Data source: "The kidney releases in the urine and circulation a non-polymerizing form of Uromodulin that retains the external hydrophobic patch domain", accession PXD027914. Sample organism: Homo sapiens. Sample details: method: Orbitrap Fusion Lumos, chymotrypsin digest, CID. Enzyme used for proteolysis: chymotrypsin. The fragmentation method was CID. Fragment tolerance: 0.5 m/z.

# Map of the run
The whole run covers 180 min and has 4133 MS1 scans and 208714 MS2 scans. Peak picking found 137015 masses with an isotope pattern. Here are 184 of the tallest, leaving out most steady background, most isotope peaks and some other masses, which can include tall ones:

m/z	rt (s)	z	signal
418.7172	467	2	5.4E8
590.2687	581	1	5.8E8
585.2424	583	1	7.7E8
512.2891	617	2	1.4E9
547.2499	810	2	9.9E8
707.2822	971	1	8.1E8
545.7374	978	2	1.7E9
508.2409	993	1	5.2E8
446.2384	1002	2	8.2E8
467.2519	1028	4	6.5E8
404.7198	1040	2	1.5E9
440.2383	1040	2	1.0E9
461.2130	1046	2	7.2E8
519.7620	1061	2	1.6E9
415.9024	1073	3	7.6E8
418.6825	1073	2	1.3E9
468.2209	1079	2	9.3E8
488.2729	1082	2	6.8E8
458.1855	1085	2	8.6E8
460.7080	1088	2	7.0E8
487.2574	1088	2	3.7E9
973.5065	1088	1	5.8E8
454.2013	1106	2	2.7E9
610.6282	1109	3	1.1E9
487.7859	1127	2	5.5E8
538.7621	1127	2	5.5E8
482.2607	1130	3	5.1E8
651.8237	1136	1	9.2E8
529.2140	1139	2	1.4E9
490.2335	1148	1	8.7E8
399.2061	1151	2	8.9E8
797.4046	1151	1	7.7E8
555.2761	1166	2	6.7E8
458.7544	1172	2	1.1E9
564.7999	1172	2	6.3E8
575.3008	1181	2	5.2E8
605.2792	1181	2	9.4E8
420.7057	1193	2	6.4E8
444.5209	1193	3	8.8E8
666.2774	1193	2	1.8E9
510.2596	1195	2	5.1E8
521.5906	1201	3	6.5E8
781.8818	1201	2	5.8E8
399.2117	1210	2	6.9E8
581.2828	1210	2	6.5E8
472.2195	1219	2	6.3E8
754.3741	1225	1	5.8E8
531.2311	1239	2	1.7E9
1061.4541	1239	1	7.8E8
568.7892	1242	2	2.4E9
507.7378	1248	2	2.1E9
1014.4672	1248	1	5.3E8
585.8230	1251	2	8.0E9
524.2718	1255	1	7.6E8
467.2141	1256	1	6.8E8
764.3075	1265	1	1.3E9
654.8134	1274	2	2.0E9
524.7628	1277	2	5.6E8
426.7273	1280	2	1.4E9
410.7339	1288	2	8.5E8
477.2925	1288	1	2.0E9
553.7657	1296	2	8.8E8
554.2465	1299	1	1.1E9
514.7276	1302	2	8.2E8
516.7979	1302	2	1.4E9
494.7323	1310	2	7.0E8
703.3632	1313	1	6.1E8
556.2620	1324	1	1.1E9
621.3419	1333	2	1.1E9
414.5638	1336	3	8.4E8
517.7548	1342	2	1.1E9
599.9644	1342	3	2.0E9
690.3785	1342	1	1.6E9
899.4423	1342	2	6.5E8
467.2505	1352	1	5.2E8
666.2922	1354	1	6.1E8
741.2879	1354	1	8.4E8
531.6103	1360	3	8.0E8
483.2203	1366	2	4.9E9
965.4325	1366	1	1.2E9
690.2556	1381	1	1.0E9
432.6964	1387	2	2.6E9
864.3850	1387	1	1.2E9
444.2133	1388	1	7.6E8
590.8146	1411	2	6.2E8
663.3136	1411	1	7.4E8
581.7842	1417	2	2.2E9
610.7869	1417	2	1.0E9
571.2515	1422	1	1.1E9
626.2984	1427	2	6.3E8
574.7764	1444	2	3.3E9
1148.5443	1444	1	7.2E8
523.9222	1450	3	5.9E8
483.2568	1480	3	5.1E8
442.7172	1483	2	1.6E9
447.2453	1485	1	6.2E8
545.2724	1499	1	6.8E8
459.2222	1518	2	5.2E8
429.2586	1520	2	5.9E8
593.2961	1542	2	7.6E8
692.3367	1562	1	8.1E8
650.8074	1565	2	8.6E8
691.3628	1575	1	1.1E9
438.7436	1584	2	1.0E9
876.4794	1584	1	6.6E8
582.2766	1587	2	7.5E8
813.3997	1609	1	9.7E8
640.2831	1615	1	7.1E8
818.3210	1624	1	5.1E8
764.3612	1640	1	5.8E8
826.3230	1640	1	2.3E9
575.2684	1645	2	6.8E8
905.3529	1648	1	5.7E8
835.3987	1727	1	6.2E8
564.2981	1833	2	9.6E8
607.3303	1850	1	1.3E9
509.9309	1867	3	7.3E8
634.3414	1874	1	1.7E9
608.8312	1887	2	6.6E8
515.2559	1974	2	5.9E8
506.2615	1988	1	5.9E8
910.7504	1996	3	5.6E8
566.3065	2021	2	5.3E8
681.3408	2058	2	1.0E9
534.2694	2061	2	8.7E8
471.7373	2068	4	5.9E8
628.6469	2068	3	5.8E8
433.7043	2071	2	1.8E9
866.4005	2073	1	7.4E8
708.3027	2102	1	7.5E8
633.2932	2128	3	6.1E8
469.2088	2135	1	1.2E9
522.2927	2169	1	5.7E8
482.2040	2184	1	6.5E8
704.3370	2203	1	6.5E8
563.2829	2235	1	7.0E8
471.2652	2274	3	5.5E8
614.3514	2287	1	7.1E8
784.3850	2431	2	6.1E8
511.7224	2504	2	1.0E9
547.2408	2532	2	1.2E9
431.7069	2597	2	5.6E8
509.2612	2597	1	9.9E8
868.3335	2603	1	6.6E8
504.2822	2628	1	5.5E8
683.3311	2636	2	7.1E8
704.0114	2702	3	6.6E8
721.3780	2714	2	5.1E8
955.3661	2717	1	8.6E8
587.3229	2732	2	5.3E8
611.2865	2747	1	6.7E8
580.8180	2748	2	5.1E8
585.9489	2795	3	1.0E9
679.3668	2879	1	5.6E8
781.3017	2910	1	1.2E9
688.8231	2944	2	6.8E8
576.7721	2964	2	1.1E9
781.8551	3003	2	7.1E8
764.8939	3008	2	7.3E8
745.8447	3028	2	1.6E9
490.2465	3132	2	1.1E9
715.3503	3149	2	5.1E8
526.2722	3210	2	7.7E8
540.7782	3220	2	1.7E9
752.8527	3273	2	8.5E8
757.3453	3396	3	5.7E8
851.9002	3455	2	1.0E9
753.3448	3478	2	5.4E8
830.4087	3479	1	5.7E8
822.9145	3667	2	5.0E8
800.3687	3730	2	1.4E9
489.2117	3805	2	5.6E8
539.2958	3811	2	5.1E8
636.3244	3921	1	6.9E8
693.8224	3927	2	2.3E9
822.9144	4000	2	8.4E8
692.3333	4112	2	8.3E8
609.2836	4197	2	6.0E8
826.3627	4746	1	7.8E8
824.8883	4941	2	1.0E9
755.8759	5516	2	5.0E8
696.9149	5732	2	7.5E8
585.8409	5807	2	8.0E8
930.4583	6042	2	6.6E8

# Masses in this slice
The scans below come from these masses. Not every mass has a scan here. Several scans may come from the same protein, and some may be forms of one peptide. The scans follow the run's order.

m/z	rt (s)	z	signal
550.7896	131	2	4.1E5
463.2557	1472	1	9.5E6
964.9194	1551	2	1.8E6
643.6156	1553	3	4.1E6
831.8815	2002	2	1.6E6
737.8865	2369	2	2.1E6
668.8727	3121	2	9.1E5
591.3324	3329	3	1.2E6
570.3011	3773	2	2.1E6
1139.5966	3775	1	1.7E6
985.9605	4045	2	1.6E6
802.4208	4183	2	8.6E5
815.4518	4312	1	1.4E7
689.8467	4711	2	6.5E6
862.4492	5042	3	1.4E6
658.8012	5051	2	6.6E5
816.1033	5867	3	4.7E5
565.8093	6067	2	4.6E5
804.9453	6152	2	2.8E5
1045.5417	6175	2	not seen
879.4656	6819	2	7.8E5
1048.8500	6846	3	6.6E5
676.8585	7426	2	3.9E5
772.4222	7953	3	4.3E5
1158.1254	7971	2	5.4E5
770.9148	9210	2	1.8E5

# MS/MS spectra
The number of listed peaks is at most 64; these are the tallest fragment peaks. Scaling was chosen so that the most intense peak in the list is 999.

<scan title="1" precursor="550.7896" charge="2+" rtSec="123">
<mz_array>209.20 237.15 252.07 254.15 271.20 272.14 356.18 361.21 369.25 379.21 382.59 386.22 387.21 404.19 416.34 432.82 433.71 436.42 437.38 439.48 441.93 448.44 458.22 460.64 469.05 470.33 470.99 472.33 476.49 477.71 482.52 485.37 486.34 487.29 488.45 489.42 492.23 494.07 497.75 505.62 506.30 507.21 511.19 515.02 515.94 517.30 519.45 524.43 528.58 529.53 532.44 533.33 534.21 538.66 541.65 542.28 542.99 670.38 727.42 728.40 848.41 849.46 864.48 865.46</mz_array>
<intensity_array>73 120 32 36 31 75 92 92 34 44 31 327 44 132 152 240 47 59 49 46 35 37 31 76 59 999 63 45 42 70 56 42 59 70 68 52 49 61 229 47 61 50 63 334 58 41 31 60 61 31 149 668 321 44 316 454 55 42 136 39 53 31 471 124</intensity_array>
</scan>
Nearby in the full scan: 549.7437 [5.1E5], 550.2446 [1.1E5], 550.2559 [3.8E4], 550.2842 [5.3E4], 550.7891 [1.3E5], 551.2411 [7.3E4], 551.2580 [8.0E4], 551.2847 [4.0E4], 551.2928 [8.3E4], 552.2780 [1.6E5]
Leading candidate: HVHGGGGPRVQ (high, 99%)
Matched peaks: y7 at 670.38, y8 at 727.42, y9 at 864.48, y9++ at 432.82, b2 at 237.15, b3-H2O at 356.18, b5-H2O at 470.33, a2 at 209.20, parent-H2O++ at 542.28, y8 M+1 at 728.40, y9 M+1 at 865.46

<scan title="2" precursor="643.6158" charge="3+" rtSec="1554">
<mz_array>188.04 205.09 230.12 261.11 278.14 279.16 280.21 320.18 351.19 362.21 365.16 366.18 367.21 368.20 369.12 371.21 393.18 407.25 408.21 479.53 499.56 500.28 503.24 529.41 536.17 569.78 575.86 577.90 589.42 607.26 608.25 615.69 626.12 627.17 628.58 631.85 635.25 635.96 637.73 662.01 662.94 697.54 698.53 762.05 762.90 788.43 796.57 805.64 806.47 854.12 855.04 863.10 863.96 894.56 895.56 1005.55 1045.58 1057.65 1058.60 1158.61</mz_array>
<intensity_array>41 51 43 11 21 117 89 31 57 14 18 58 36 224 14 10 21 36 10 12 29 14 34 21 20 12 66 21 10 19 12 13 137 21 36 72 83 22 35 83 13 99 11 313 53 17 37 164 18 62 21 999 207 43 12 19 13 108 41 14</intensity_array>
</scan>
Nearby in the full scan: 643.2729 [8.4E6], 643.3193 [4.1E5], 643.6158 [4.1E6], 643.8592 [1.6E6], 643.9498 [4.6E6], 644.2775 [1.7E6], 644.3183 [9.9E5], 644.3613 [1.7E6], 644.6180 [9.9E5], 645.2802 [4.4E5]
Leading candidate: SGPRC(+57.02)QQGSGHGIAESDW (fairly high, 90%)
Matched peaks: y1 at 205.09, y2 at 320.18, y3 at 407.25, b13++ at 662.01, b14++ at 697.54, b15++ at 762.05, b16++ at 805.64, b17++ at 863.10, b17-H2O++ at 854.12, parent-H2O+++ at 637.73, y3 M+1 at 408.21

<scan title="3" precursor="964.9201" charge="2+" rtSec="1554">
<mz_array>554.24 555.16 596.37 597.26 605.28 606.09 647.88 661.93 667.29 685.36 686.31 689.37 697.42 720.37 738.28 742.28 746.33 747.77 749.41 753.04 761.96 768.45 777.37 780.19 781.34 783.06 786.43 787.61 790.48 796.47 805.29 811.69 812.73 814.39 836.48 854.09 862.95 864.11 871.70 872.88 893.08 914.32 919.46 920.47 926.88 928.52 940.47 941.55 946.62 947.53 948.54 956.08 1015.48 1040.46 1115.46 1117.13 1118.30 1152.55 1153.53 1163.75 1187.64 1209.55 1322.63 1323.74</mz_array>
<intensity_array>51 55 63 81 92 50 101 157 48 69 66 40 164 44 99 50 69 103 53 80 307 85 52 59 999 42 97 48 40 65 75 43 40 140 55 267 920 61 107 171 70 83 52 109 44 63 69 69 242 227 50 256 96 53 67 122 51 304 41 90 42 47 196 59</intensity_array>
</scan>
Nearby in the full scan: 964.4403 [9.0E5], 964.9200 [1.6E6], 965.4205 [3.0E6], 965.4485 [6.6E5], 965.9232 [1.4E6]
Same neutral mass as scan 2, at another charge and at about the same time. The peaks in common include scan 2's b13++, b14++, b15++ and b17++.
Leading candidate: SGPRC(+57.02)QQGSGHGIAESDW (high, 99%)
Matched peaks: y6 at 720.37, y7 at 777.37, y8 at 914.32, y11 at 1115.46, b7 at 814.39, b10 at 1015.48, b11 at 1152.55, b12 at 1209.55, b12++ at 605.28, b13 at 1322.63, b13++ at 661.93, b14++ at 697.42, b15++ at 761.96, b17++ at 862.95, y10-H2O at 1040.46, b7-H2O at 796.47, b9-H2O at 940.47, a7 at 786.43, parent-H2O++ at 956.08, b11 M+1 at 1153.53, b13 M+1 at 1323.74

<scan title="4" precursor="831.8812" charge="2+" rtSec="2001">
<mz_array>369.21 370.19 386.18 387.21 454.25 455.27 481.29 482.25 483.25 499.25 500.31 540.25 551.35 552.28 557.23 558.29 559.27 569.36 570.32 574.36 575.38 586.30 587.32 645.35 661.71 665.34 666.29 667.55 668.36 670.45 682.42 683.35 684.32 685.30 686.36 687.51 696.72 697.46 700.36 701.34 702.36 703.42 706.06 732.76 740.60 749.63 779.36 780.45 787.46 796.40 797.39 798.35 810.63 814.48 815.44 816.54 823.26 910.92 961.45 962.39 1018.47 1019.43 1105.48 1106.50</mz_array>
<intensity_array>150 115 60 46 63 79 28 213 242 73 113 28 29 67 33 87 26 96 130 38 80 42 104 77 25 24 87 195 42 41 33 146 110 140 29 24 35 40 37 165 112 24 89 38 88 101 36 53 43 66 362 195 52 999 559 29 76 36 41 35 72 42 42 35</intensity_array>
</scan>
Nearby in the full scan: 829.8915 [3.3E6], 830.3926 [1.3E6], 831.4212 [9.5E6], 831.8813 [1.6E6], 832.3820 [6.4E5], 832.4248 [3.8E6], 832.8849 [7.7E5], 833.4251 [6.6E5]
Leading candidate: VC(+57.02)RAASGPGPEQEASF (fairly high, 90%)
Matched peaks: y9 at 961.45, y10 at 1018.47, y11 at 1105.48, b5 at 558.29, b6 at 645.35, b14++ at 706.06, b15++ at 749.63, b5-H2O at 540.25, b7-NH3 at 685.30, b5 M+1 at 559.27, b7-NH3 M+1 at 686.36, y10 M+1 at 1019.43, y11 M+1 at 1106.50

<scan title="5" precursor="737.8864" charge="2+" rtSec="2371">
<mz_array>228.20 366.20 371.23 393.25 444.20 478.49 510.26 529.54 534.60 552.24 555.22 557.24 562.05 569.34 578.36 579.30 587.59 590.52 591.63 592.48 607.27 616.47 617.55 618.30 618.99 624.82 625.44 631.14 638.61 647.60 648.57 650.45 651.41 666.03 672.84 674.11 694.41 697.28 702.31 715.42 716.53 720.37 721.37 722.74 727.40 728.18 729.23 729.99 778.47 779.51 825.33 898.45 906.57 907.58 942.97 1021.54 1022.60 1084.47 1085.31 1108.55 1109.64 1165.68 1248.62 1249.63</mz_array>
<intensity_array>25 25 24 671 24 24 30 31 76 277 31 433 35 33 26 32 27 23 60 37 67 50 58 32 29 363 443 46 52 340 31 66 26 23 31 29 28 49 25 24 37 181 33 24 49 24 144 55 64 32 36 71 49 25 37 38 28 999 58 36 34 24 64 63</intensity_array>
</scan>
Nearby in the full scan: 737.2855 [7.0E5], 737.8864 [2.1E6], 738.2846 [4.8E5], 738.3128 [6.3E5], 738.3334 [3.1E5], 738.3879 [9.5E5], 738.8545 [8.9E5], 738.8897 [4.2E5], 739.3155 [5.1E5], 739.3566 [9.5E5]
Leading candidate: IIPRVAQQDSGQY (high, 99%)
Matched peaks: y5 at 569.34, y6 at 697.28, y7 at 825.33, y11 at 1248.62, y11++ at 624.82, b6 at 650.45, b7 at 778.47, b8 at 906.57, b9 at 1021.54, b10 at 1108.55, b11 at 1165.68, b12++ at 647.60, y5-NH3 at 552.24, parent-H2O++ at 729.23, b6 M+1 at 651.41, b7 M+1 at 779.51, b8 M+1 at 907.58, b9 M+1 at 1022.60, y11 M+1 at 1249.63

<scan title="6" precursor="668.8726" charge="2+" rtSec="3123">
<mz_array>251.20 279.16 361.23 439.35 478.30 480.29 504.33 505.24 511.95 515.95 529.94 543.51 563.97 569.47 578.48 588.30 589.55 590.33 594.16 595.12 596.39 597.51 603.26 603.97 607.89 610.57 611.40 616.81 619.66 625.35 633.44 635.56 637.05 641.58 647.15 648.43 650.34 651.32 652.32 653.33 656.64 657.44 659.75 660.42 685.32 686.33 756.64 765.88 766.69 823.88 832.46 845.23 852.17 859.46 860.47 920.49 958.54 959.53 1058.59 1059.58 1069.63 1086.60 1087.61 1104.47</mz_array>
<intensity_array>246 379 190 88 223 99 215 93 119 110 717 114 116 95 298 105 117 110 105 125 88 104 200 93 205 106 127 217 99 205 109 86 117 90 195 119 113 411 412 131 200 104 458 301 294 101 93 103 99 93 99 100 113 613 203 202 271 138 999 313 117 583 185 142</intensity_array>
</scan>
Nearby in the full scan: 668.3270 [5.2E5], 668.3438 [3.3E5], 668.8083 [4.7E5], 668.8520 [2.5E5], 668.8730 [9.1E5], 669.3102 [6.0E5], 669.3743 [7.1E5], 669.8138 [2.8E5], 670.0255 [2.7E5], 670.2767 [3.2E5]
Leading candidate: HLQVPERVVPY (high, 99%)
Matched peaks: y2 at 279.16, y5 at 633.44, y7 at 859.46, y8 at 958.54, y9 at 1086.60, b2 at 251.20, b4 at 478.30, b9 at 1058.59, b9++ at 529.94, b3-H2O at 361.23, parent-H2O++ at 659.75, b9 M+1 at 1059.58, y9 M+1 at 1087.61

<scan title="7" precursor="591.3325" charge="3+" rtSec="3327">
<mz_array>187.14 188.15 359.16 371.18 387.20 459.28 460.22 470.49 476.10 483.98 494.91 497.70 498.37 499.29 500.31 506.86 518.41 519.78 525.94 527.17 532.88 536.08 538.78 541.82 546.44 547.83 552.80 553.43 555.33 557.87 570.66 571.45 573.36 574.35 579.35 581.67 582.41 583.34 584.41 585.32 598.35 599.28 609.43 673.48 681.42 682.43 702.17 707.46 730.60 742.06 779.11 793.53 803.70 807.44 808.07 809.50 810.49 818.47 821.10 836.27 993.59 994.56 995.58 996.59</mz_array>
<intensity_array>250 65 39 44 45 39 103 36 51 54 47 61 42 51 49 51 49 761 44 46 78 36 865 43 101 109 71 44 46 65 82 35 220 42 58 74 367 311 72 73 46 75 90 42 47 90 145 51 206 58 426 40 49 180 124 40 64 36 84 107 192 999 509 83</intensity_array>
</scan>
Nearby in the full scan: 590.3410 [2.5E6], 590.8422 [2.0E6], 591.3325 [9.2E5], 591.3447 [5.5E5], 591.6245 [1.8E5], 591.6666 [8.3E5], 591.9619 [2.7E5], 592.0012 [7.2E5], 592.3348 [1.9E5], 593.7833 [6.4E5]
Leading candidate: TGGPGGQLPAKAQIHGGIL (high, 99%)
Matched peaks: y4 at 359.16, y11++ at 552.80, y13++ at 673.48, y14++ at 702.17, y15++ at 730.60, y16++ at 779.11, y16+++ at 519.78, y17++ at 807.44, y17+++ at 538.78, b10 at 836.27, b13++ at 582.41, b15++ at 707.46, b18++ at 821.10, b18+++ at 547.83, b13-H2O++ at 573.36, y12++ or y6 at 609.43

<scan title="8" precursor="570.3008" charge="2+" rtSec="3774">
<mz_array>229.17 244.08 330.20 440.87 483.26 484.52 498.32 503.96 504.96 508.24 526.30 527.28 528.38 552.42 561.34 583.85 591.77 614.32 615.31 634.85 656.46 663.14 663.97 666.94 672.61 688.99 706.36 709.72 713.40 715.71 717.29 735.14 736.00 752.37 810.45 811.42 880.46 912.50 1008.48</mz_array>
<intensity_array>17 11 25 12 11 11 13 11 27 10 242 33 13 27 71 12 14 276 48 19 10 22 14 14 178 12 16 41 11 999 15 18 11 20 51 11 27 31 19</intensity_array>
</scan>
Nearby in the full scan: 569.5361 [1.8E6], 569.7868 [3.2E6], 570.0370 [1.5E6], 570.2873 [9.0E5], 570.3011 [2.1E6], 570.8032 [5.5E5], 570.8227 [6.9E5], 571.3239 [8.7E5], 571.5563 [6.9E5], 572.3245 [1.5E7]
Leading candidate: TVEPVPEGAQL (high, 99%)
Matched peaks: y6 at 614.32, y8 at 810.45, b3 at 330.20, b5 at 526.30, b9 at 880.46, parent-H2O++ at 561.34, b5 M+1 at 527.28, y6 M+1 at 615.31, y8 M+1 at 811.42

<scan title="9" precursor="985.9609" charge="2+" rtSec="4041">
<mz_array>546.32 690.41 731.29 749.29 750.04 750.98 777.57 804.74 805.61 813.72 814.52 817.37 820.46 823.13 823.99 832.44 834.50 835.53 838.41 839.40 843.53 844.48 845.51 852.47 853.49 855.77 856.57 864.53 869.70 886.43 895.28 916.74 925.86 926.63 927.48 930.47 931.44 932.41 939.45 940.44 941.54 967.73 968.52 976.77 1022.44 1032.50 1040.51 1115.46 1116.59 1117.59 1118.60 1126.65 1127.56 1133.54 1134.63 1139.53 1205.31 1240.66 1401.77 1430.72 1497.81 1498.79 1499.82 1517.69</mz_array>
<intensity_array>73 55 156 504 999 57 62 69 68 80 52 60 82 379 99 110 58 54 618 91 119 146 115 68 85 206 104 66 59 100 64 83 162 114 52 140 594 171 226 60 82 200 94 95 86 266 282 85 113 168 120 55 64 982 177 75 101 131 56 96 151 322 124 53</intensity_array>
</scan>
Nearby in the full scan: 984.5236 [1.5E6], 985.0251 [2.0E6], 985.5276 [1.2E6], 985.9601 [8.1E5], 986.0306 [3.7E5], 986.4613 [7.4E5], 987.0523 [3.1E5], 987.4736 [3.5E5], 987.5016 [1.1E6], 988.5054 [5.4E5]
Leading candidate: RC(+57.02)EEGVTVTTPSLSGAGSY (high, 99%)
Matched peaks: y9 at 838.41, y10 at 939.45, y11 at 1040.51, y12 at 1139.53, y13 at 1240.66, b6 at 731.29, b7 at 832.44, b8 at 931.44, b9 at 1032.50, b10 at 1133.54, b13 at 1430.72, b14 at 1517.69, b10-H2O at 1115.46, b10-NH3 at 1116.59, parent-H2O++ at 976.77, y9 M+1 at 839.40, b8 M+1 at 932.41, y10 M+1 at 940.44, b10 M+1 at 1134.63

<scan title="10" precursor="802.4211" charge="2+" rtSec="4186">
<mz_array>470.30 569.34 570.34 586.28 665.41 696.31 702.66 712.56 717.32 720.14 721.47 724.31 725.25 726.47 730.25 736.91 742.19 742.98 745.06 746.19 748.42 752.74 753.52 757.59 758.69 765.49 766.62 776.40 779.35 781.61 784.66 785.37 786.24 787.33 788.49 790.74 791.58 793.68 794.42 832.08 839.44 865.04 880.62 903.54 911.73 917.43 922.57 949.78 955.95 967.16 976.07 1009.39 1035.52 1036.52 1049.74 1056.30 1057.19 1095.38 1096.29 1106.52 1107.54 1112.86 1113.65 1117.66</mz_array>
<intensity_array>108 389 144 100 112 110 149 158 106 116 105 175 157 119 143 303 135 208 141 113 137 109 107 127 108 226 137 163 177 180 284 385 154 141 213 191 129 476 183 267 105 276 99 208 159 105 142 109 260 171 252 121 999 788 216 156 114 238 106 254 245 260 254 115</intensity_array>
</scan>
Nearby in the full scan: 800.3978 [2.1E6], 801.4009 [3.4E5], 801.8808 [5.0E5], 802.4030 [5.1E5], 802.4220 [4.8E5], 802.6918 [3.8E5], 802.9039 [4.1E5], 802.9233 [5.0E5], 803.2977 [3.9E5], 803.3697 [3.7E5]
Leading candidate: IVGDLAPVN(+0.98)GTSQGKF (fairly high, 90%)
Matched peaks: y7 at 724.31, y8 at 839.44, y10 at 1035.52, y11 at 1106.52, b6 at 569.34, b8 at 765.49, b9 at 880.62, y15-H2O++ at 736.91, parent-H2O++ at 793.68, b6 M+1 at 570.34, b8 M+1 at 766.62, y10 M+1 at 1036.52

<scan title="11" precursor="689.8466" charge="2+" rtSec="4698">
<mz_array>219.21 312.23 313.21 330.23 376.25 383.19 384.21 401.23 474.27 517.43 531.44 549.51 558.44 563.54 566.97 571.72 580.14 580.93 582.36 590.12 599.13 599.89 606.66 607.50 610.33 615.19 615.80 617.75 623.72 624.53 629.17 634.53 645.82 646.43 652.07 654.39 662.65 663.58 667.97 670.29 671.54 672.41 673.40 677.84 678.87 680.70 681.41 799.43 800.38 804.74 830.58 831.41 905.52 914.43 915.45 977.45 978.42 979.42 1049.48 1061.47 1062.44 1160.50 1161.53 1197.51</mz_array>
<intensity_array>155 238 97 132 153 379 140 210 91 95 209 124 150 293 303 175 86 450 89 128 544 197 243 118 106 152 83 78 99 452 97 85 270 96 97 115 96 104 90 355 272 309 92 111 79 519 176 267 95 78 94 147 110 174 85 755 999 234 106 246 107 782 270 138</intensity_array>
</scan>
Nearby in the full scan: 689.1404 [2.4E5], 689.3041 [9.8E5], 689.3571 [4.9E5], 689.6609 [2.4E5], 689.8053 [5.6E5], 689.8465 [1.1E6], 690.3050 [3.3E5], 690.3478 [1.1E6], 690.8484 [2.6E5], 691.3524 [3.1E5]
Leading candidate: SGGKSGPVEDFVSL (high, 99%)
Matched peaks: y2 at 219.21, y8 at 905.52, y10 at 1049.48, y12++ at 617.75, y13++ at 646.43, b4 at 330.23, b6 at 474.27, b8 at 670.29, b9 at 799.43, b10 at 914.43, b11 at 1061.47, b12 at 1160.50, b12++ at 580.93, b13++ at 624.53, b4-H2O at 312.23, parent-H2O++ at 680.70, b9 M+1 at 800.38, b10 M+1 at 915.45, b11 M+1 at 1062.44, b12 M+1 at 1161.53

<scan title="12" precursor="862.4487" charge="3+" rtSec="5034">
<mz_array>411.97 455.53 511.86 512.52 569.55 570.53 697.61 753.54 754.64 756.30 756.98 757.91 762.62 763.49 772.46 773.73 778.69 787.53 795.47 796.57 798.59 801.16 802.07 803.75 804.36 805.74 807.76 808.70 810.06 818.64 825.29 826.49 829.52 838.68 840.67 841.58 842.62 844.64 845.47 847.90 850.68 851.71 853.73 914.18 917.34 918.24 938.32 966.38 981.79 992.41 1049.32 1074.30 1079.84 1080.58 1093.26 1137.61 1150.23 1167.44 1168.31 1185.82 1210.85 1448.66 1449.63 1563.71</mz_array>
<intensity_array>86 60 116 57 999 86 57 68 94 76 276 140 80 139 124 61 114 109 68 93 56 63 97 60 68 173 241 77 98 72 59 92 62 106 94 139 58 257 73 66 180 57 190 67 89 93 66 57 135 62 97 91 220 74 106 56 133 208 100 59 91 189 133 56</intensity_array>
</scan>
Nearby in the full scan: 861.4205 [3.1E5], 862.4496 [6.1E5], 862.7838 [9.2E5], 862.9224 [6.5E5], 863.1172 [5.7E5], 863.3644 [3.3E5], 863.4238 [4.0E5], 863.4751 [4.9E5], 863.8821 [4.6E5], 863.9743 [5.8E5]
Leading candidate: RLRSPVISIDPPSSTVQQGQDASF (high, 99%)
Matched peaks: y10 at 1080.58, y11 at 1167.44, y14 at 1448.66, y15 at 1563.71, b7++ at 411.97, b8++ at 455.53, b9++ at 511.86, b10 at 1137.61, b14++ at 753.54, b16++ at 853.73, b17++ at 917.34, b18++ at 981.79, b20++ at 1074.30, b22+++ at 778.69, b23++ at 1210.85, b23+++ at 807.76, b16-H2O++ at 844.64, b10++ or b16+++ at 569.55, y11 M+1 at 1168.31, y14 M+1 at 1449.63

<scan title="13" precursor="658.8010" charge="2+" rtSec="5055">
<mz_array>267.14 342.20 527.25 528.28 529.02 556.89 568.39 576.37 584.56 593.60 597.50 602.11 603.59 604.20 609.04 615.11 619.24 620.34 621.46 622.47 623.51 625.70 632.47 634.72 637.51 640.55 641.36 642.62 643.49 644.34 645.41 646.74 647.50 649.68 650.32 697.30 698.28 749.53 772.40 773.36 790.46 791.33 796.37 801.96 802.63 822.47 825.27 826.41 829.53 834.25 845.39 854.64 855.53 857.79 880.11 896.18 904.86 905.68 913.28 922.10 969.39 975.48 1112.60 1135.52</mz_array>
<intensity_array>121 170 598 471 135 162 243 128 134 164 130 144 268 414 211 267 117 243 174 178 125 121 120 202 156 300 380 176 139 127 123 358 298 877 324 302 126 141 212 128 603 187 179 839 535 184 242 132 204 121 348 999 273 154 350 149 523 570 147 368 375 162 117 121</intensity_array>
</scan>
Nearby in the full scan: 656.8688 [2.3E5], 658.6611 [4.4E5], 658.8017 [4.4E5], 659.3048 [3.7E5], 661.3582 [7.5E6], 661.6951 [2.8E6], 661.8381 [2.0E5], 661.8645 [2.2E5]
Leading candidate: SFLGSQGIGQC(+57.02)Y (high, 99%)
Matched peaks: y2 at 342.20, y4 at 527.25, y6 at 697.30, y7 at 825.27, y9 at 969.39, b6 at 620.34, b8 at 790.46, b10 at 975.48, b11 at 1135.52, b8-H2O at 772.40, b9-H2O at 829.53, parent-H2O++ at 649.68, y6 M+1 at 698.28, b8-H2O M+1 at 773.36, b8 M+1 at 791.33, y7 M+1 at 826.41

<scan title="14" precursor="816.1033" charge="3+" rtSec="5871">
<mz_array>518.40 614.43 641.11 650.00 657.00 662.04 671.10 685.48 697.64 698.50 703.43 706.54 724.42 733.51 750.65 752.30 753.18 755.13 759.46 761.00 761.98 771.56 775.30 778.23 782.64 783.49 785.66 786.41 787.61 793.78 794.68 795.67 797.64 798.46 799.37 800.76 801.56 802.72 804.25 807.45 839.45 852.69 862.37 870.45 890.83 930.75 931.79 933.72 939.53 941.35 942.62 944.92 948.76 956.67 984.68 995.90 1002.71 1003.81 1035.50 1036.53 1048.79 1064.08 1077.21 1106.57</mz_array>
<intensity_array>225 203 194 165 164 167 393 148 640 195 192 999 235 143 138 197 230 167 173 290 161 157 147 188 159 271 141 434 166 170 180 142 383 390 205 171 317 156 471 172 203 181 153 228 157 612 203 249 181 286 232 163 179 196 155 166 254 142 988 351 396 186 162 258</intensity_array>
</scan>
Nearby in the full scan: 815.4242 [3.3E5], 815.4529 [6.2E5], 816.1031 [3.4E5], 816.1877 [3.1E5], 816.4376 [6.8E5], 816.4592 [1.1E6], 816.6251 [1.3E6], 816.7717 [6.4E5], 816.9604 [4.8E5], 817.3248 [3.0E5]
Relative to scan 10, the neutral mass is about 842.46 Da heavier. The peaks in common include that scan's y7, y8, y10 and y11.
Leading candidate: RSLTQGSLIVGDLAPVN(+0.98)GTSQGKF (high, 98%)
Matched peaks: y7 at 724.42, y8 at 839.45, y10 at 1035.50, y11 at 1106.57, y19++ at 930.75, b9 at 956.67, b12++ at 614.43, b13++ at 671.10, b14++ at 706.54, b15++ at 755.13, b16++ at 804.25, b18++ at 890.83, b19++ at 941.35, b20++ at 984.68, b21++ at 1048.79, b22++ at 1077.21, b14-H2O++ at 697.64, y10 M+1 at 1036.53

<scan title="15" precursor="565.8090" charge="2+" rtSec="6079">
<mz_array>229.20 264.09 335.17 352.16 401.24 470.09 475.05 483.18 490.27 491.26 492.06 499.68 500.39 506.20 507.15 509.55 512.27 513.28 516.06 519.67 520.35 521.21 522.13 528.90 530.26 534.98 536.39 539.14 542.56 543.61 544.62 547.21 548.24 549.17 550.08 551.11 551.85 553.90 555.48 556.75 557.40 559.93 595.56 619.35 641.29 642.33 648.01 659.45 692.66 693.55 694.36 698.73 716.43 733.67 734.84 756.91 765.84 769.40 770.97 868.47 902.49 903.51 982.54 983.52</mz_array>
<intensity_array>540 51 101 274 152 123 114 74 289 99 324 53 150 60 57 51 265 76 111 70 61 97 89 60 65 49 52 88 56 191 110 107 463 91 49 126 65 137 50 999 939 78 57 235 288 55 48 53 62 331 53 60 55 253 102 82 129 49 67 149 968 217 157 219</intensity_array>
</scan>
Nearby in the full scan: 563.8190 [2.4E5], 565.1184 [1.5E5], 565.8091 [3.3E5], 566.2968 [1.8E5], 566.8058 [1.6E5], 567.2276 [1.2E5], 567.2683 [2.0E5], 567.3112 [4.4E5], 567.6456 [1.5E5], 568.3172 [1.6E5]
Leading candidate: YLGGVEPSVPL (medium, 80%) or something unlisted (very low, 20%)
Matched peaks: y2 at 229.20, y5 at 512.27, y6 at 641.29, b5 at 490.27, b6 at 619.35, b7 at 716.43, b9 at 902.49, parent-H2O++ at 556.75, b5 M+1 at 491.26, y5 M+1 at 513.28, y6 M+1 at 642.33, b9 M+1 at 903.51

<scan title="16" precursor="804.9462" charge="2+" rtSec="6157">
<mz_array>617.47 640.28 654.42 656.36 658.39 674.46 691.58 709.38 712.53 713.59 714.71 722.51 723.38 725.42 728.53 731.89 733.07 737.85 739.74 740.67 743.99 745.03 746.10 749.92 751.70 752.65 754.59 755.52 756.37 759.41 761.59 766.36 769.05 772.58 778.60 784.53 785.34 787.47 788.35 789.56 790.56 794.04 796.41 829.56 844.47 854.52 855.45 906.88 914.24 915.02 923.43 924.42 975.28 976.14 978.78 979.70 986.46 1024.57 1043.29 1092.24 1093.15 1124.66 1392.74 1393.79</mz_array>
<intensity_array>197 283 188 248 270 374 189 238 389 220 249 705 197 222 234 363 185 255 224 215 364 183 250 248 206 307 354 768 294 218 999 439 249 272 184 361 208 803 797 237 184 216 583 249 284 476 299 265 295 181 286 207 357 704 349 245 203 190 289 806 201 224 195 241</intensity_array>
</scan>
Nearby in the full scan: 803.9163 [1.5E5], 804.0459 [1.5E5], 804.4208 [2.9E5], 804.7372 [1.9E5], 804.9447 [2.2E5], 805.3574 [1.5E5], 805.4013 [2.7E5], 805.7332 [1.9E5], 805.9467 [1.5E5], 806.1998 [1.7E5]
Leading candidate: unidentified

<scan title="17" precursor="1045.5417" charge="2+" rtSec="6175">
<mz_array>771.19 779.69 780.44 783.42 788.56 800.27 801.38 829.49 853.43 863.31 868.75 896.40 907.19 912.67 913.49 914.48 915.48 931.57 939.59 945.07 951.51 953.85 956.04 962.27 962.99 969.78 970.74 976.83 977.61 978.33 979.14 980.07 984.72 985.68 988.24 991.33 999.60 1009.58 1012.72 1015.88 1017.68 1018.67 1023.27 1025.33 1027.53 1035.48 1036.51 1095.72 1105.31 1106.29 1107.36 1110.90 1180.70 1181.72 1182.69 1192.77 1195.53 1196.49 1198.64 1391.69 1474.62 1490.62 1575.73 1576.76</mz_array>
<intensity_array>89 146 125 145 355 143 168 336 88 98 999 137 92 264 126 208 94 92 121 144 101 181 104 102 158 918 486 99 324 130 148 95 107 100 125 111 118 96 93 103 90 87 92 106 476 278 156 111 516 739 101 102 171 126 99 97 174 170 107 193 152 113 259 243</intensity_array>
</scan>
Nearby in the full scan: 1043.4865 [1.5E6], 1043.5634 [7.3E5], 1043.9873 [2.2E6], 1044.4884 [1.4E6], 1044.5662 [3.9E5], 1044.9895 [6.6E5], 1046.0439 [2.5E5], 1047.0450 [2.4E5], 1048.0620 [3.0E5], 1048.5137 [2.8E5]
Leading candidate: no reliable match

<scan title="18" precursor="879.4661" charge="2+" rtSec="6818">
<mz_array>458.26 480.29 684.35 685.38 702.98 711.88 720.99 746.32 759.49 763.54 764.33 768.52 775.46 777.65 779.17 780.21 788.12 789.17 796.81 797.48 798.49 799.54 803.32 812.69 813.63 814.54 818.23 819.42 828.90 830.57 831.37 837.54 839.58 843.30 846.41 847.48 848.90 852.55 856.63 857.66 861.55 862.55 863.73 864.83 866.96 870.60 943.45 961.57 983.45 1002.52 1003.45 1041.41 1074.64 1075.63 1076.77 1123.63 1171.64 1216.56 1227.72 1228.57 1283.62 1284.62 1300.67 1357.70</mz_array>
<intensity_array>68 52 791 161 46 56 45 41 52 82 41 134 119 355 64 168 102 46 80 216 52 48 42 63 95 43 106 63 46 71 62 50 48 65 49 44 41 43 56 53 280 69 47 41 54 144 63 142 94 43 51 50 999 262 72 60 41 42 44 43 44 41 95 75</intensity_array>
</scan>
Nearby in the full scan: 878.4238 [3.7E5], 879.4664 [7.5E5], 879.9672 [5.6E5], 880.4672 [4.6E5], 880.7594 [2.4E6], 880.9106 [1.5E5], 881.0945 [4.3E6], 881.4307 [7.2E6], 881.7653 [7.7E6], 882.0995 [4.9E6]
Leading candidate: SVHGPPTVSVLPEGPVW (high, 99%)
Matched peaks: y4 at 458.26, y6 at 684.35, y7 at 797.48, y9 at 983.45, b8 at 775.46, b10 at 961.57, b11 at 1074.64, b12 at 1171.64, b13 at 1300.67, b14 at 1357.70, b10-H2O at 943.45, b16-H2O++ at 768.52, b16++ or y15-H2O++ at 777.65, parent-H2O++ at 870.60, y6 M+1 at 685.38, y7 M+1 at 798.49, b11 M+1 at 1075.63

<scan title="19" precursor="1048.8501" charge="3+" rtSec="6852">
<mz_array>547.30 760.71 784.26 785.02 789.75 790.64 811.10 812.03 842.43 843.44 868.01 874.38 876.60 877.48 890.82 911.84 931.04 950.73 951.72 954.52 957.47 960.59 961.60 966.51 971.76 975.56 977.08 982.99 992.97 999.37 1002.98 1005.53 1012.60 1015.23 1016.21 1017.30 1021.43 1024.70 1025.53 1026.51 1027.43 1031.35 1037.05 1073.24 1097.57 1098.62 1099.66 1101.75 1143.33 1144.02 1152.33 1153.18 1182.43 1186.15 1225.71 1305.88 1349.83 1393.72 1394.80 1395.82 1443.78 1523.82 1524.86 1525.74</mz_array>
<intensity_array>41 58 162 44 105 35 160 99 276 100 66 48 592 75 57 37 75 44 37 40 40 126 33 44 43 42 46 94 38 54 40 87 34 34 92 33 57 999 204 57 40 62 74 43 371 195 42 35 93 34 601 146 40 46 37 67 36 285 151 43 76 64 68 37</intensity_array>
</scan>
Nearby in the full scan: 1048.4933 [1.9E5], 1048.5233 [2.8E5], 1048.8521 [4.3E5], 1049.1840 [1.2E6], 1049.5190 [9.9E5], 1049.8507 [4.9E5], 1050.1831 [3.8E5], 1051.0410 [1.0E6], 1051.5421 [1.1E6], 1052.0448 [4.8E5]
Leading candidate: RFDQPDDFKGVN(+0.98)VTMPAQPGTPPLSSTQL (medium, 80%) or something unlisted (very low, 20%)
Matched peaks: y8 at 842.43, y11 at 1097.57, y12 at 1225.71, y14 at 1393.72, y15 at 1524.86, b4 at 547.30, b7 at 874.38, b8 at 1021.43, b14++ at 811.10, b15++ at 876.60, b17++ at 960.59, b18++ at 1024.70, b19++ at 1073.24, b20++ at 1101.75, b21++ at 1152.33, b28+++ at 1005.53, y8 M+1 at 843.44, y11 M+1 at 1098.62, y14 M+1 at 1394.80, y15 M+1 at 1525.74

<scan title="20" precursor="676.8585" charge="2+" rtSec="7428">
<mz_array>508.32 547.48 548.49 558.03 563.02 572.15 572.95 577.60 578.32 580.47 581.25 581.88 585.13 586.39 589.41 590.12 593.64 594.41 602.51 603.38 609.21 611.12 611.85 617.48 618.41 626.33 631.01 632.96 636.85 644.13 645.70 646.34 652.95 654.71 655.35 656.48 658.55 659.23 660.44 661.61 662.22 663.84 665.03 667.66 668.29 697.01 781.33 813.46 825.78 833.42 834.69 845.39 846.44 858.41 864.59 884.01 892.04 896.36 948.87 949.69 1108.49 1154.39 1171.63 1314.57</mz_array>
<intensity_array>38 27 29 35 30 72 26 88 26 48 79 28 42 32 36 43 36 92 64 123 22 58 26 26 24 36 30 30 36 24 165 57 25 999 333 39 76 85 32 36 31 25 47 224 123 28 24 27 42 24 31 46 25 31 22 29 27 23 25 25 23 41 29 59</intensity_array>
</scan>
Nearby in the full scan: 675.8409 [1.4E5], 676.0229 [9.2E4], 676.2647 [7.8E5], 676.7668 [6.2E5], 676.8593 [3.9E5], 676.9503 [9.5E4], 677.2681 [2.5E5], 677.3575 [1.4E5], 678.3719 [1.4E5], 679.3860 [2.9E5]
Leading candidate: LIPAITTADAGFY (fairly high, 90%)
Matched peaks: y5 at 572.15, y8 at 845.39, b5 at 508.32, b8 at 781.33, b9 at 896.36, b12 at 1171.63, y11-H2O at 1108.49, parent-H2O++ at 667.66, y8 M+1 at 846.44

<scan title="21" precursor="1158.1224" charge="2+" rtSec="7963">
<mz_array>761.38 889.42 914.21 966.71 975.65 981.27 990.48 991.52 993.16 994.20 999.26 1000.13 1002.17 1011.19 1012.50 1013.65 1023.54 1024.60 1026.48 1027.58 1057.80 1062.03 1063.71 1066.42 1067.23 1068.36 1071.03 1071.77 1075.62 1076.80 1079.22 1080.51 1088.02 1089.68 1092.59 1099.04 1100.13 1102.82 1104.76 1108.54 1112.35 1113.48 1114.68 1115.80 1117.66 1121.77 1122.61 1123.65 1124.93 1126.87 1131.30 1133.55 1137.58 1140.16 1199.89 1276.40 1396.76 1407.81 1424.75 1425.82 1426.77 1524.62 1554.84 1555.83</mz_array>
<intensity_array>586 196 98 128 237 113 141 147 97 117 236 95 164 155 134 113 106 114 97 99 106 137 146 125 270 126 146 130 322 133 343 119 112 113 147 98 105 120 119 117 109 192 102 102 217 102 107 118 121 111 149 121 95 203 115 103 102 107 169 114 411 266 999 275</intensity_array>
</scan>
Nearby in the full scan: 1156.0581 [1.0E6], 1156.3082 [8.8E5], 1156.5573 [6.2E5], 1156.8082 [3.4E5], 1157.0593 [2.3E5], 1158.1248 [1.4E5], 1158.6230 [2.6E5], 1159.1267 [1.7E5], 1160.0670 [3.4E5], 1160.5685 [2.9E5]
Leading candidate: SAPVVSIHPPQLTVQPGQLAEF (high, 99%)
Matched peaks: y7 at 761.38, y8 at 889.42, y10 at 1089.68, y20++ at 1079.22, b14 at 1426.77, b15 at 1554.84, b21++ at 1075.62, b15 M+1 at 1555.83

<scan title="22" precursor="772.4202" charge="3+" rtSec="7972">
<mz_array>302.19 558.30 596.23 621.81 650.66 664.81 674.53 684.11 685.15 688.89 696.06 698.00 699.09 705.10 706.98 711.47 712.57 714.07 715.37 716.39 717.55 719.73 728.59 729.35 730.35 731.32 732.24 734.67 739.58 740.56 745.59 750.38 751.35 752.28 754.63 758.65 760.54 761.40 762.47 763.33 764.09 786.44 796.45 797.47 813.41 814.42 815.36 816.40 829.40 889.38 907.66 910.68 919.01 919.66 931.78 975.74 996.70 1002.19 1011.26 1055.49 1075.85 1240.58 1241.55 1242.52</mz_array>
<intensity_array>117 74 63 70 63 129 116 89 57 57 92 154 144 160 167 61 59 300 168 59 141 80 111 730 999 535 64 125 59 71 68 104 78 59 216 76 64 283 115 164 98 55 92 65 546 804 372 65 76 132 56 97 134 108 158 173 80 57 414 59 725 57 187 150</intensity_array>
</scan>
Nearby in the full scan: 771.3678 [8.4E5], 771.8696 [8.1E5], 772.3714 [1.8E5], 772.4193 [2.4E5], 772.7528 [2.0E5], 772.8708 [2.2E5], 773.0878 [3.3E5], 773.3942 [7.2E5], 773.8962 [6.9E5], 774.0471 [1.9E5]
The same neutral mass as scan 21, in a different charge state and at about the same time. Recurring here: that scan's b21++, y7 and y8.
Leading candidate: SAPVVSIHPPQLTVQPGQLAEF (fairly high, 90%)
Matched peaks: y7 at 761.40, y8 at 889.38, y17++ at 931.78, b13++ at 664.81, b14++ at 714.07, b18++ at 919.01, b19++ at 975.74, b20++ at 1011.26, b21++ at 1075.85, b14-H2O++ at 705.10, b20-H2O++ at 1002.19, y7 M+1 at 762.47

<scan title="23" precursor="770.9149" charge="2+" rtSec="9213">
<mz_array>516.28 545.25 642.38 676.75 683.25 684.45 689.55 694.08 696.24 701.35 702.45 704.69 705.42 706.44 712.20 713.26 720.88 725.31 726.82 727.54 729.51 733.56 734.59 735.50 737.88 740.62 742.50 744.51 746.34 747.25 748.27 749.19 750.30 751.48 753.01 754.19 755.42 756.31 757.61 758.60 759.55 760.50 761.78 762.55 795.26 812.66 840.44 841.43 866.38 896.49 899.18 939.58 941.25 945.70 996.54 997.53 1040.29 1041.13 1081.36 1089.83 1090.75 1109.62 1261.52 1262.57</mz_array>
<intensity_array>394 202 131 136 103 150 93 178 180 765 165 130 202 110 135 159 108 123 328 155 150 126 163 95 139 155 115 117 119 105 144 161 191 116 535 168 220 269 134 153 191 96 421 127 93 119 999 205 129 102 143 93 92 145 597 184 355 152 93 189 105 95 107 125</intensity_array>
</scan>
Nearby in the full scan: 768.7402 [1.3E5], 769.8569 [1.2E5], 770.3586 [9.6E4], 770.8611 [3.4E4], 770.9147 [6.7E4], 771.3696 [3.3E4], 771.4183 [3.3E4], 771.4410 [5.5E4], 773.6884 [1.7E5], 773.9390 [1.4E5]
Leading candidate: TC(+57.02)VAIGVPTPIINW (fairly high, 90%)
Matched peaks: y5 at 642.38, y7 at 840.44, y8 at 939.58, y9 at 996.54, b7 at 701.35, y4 or b5 at 545.25, y10 or b11 at 1109.62, parent-H2O++ at 761.78, b7 M+1 at 702.45, y7 M+1 at 841.43, y9 M+1 at 997.53

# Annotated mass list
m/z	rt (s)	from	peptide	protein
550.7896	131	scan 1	HVHGGGGPRVQ	HSPG2
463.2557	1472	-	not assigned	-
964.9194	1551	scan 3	SGPRC(+57.02)QQGSGHGIAESDW	HSPG2
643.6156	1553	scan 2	SGPRC(+57.02)QQGSGHGIAESDW	HSPG2
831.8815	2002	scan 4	VC(+57.02)RAASGPGPEQEASF	HSPG2
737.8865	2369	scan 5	IIPRVAQQDSGQY	HSPG2
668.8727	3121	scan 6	HLQVPERVVPY	HSPG2
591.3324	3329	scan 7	TGGPGGQLPAKAQIHGGIL	HSPG2
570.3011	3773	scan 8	TVEPVPEGAQL	HSPG2
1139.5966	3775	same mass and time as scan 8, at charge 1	TVEPVPEGAQL	HSPG2
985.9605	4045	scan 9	RC(+57.02)EEGVTVTTPSLSGAGSY	HSPG2
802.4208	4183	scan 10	IVGDLAPVN(+0.98)GTSQGKF	HSPG2
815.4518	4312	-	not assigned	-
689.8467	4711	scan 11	SGGKSGPVEDFVSL	HSPG2
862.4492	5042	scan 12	RLRSPVISIDPPSSTVQQGQDASF	HSPG2
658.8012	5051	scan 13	SFLGSQGIGQC(+57.02)Y	HSPG2
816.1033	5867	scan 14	RSLTQGSLIVGDLAPVN(+0.98)GTSQGKF	HSPG2
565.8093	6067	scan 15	YLGGVEPSVPL (uncertain)	HSPG2, if the peptide is right
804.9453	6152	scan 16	not assigned	-
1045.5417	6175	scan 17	not assigned	-
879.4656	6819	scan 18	SVHGPPTVSVLPEGPVW	HSPG2
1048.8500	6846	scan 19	RFDQPDDFKGVN(+0.98)VTMPAQPGTPPLSSTQL (uncertain)	HSPG2, if the peptide is right
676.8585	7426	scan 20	LIPAITTADAGFY	HSPG2
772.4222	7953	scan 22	SAPVVSIHPPQLTVQPGQLAEF	HSPG2
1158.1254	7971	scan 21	SAPVVSIHPPQLTVQPGQLAEF	HSPG2
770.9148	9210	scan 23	TC(+57.02)VAIGVPTPIINW	HSPG2

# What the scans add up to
- Scans 1, 2, 3, 4, 5, 6, 7, 8, 9, 10, 11, 12, 13, 14, 18, 20, 21, 22 and 23: 17 peptides of Basement membrane-specific heparan sulfate proteoglycan core protein (HSPG2, P98160). These scans cover residues 427-440, 1372-1382, 1864-1885, 1900-1918, 1949-1959, 2011-2023, 2990-3005, 3018-3041, 3107-3123, 3264-3276, 3655-3665, 3764-3787, 3920-3938, 3969-3982, 4092-4103 and 4171-4188 of its 4391 residues. Scans 15 and 19 may belong here too.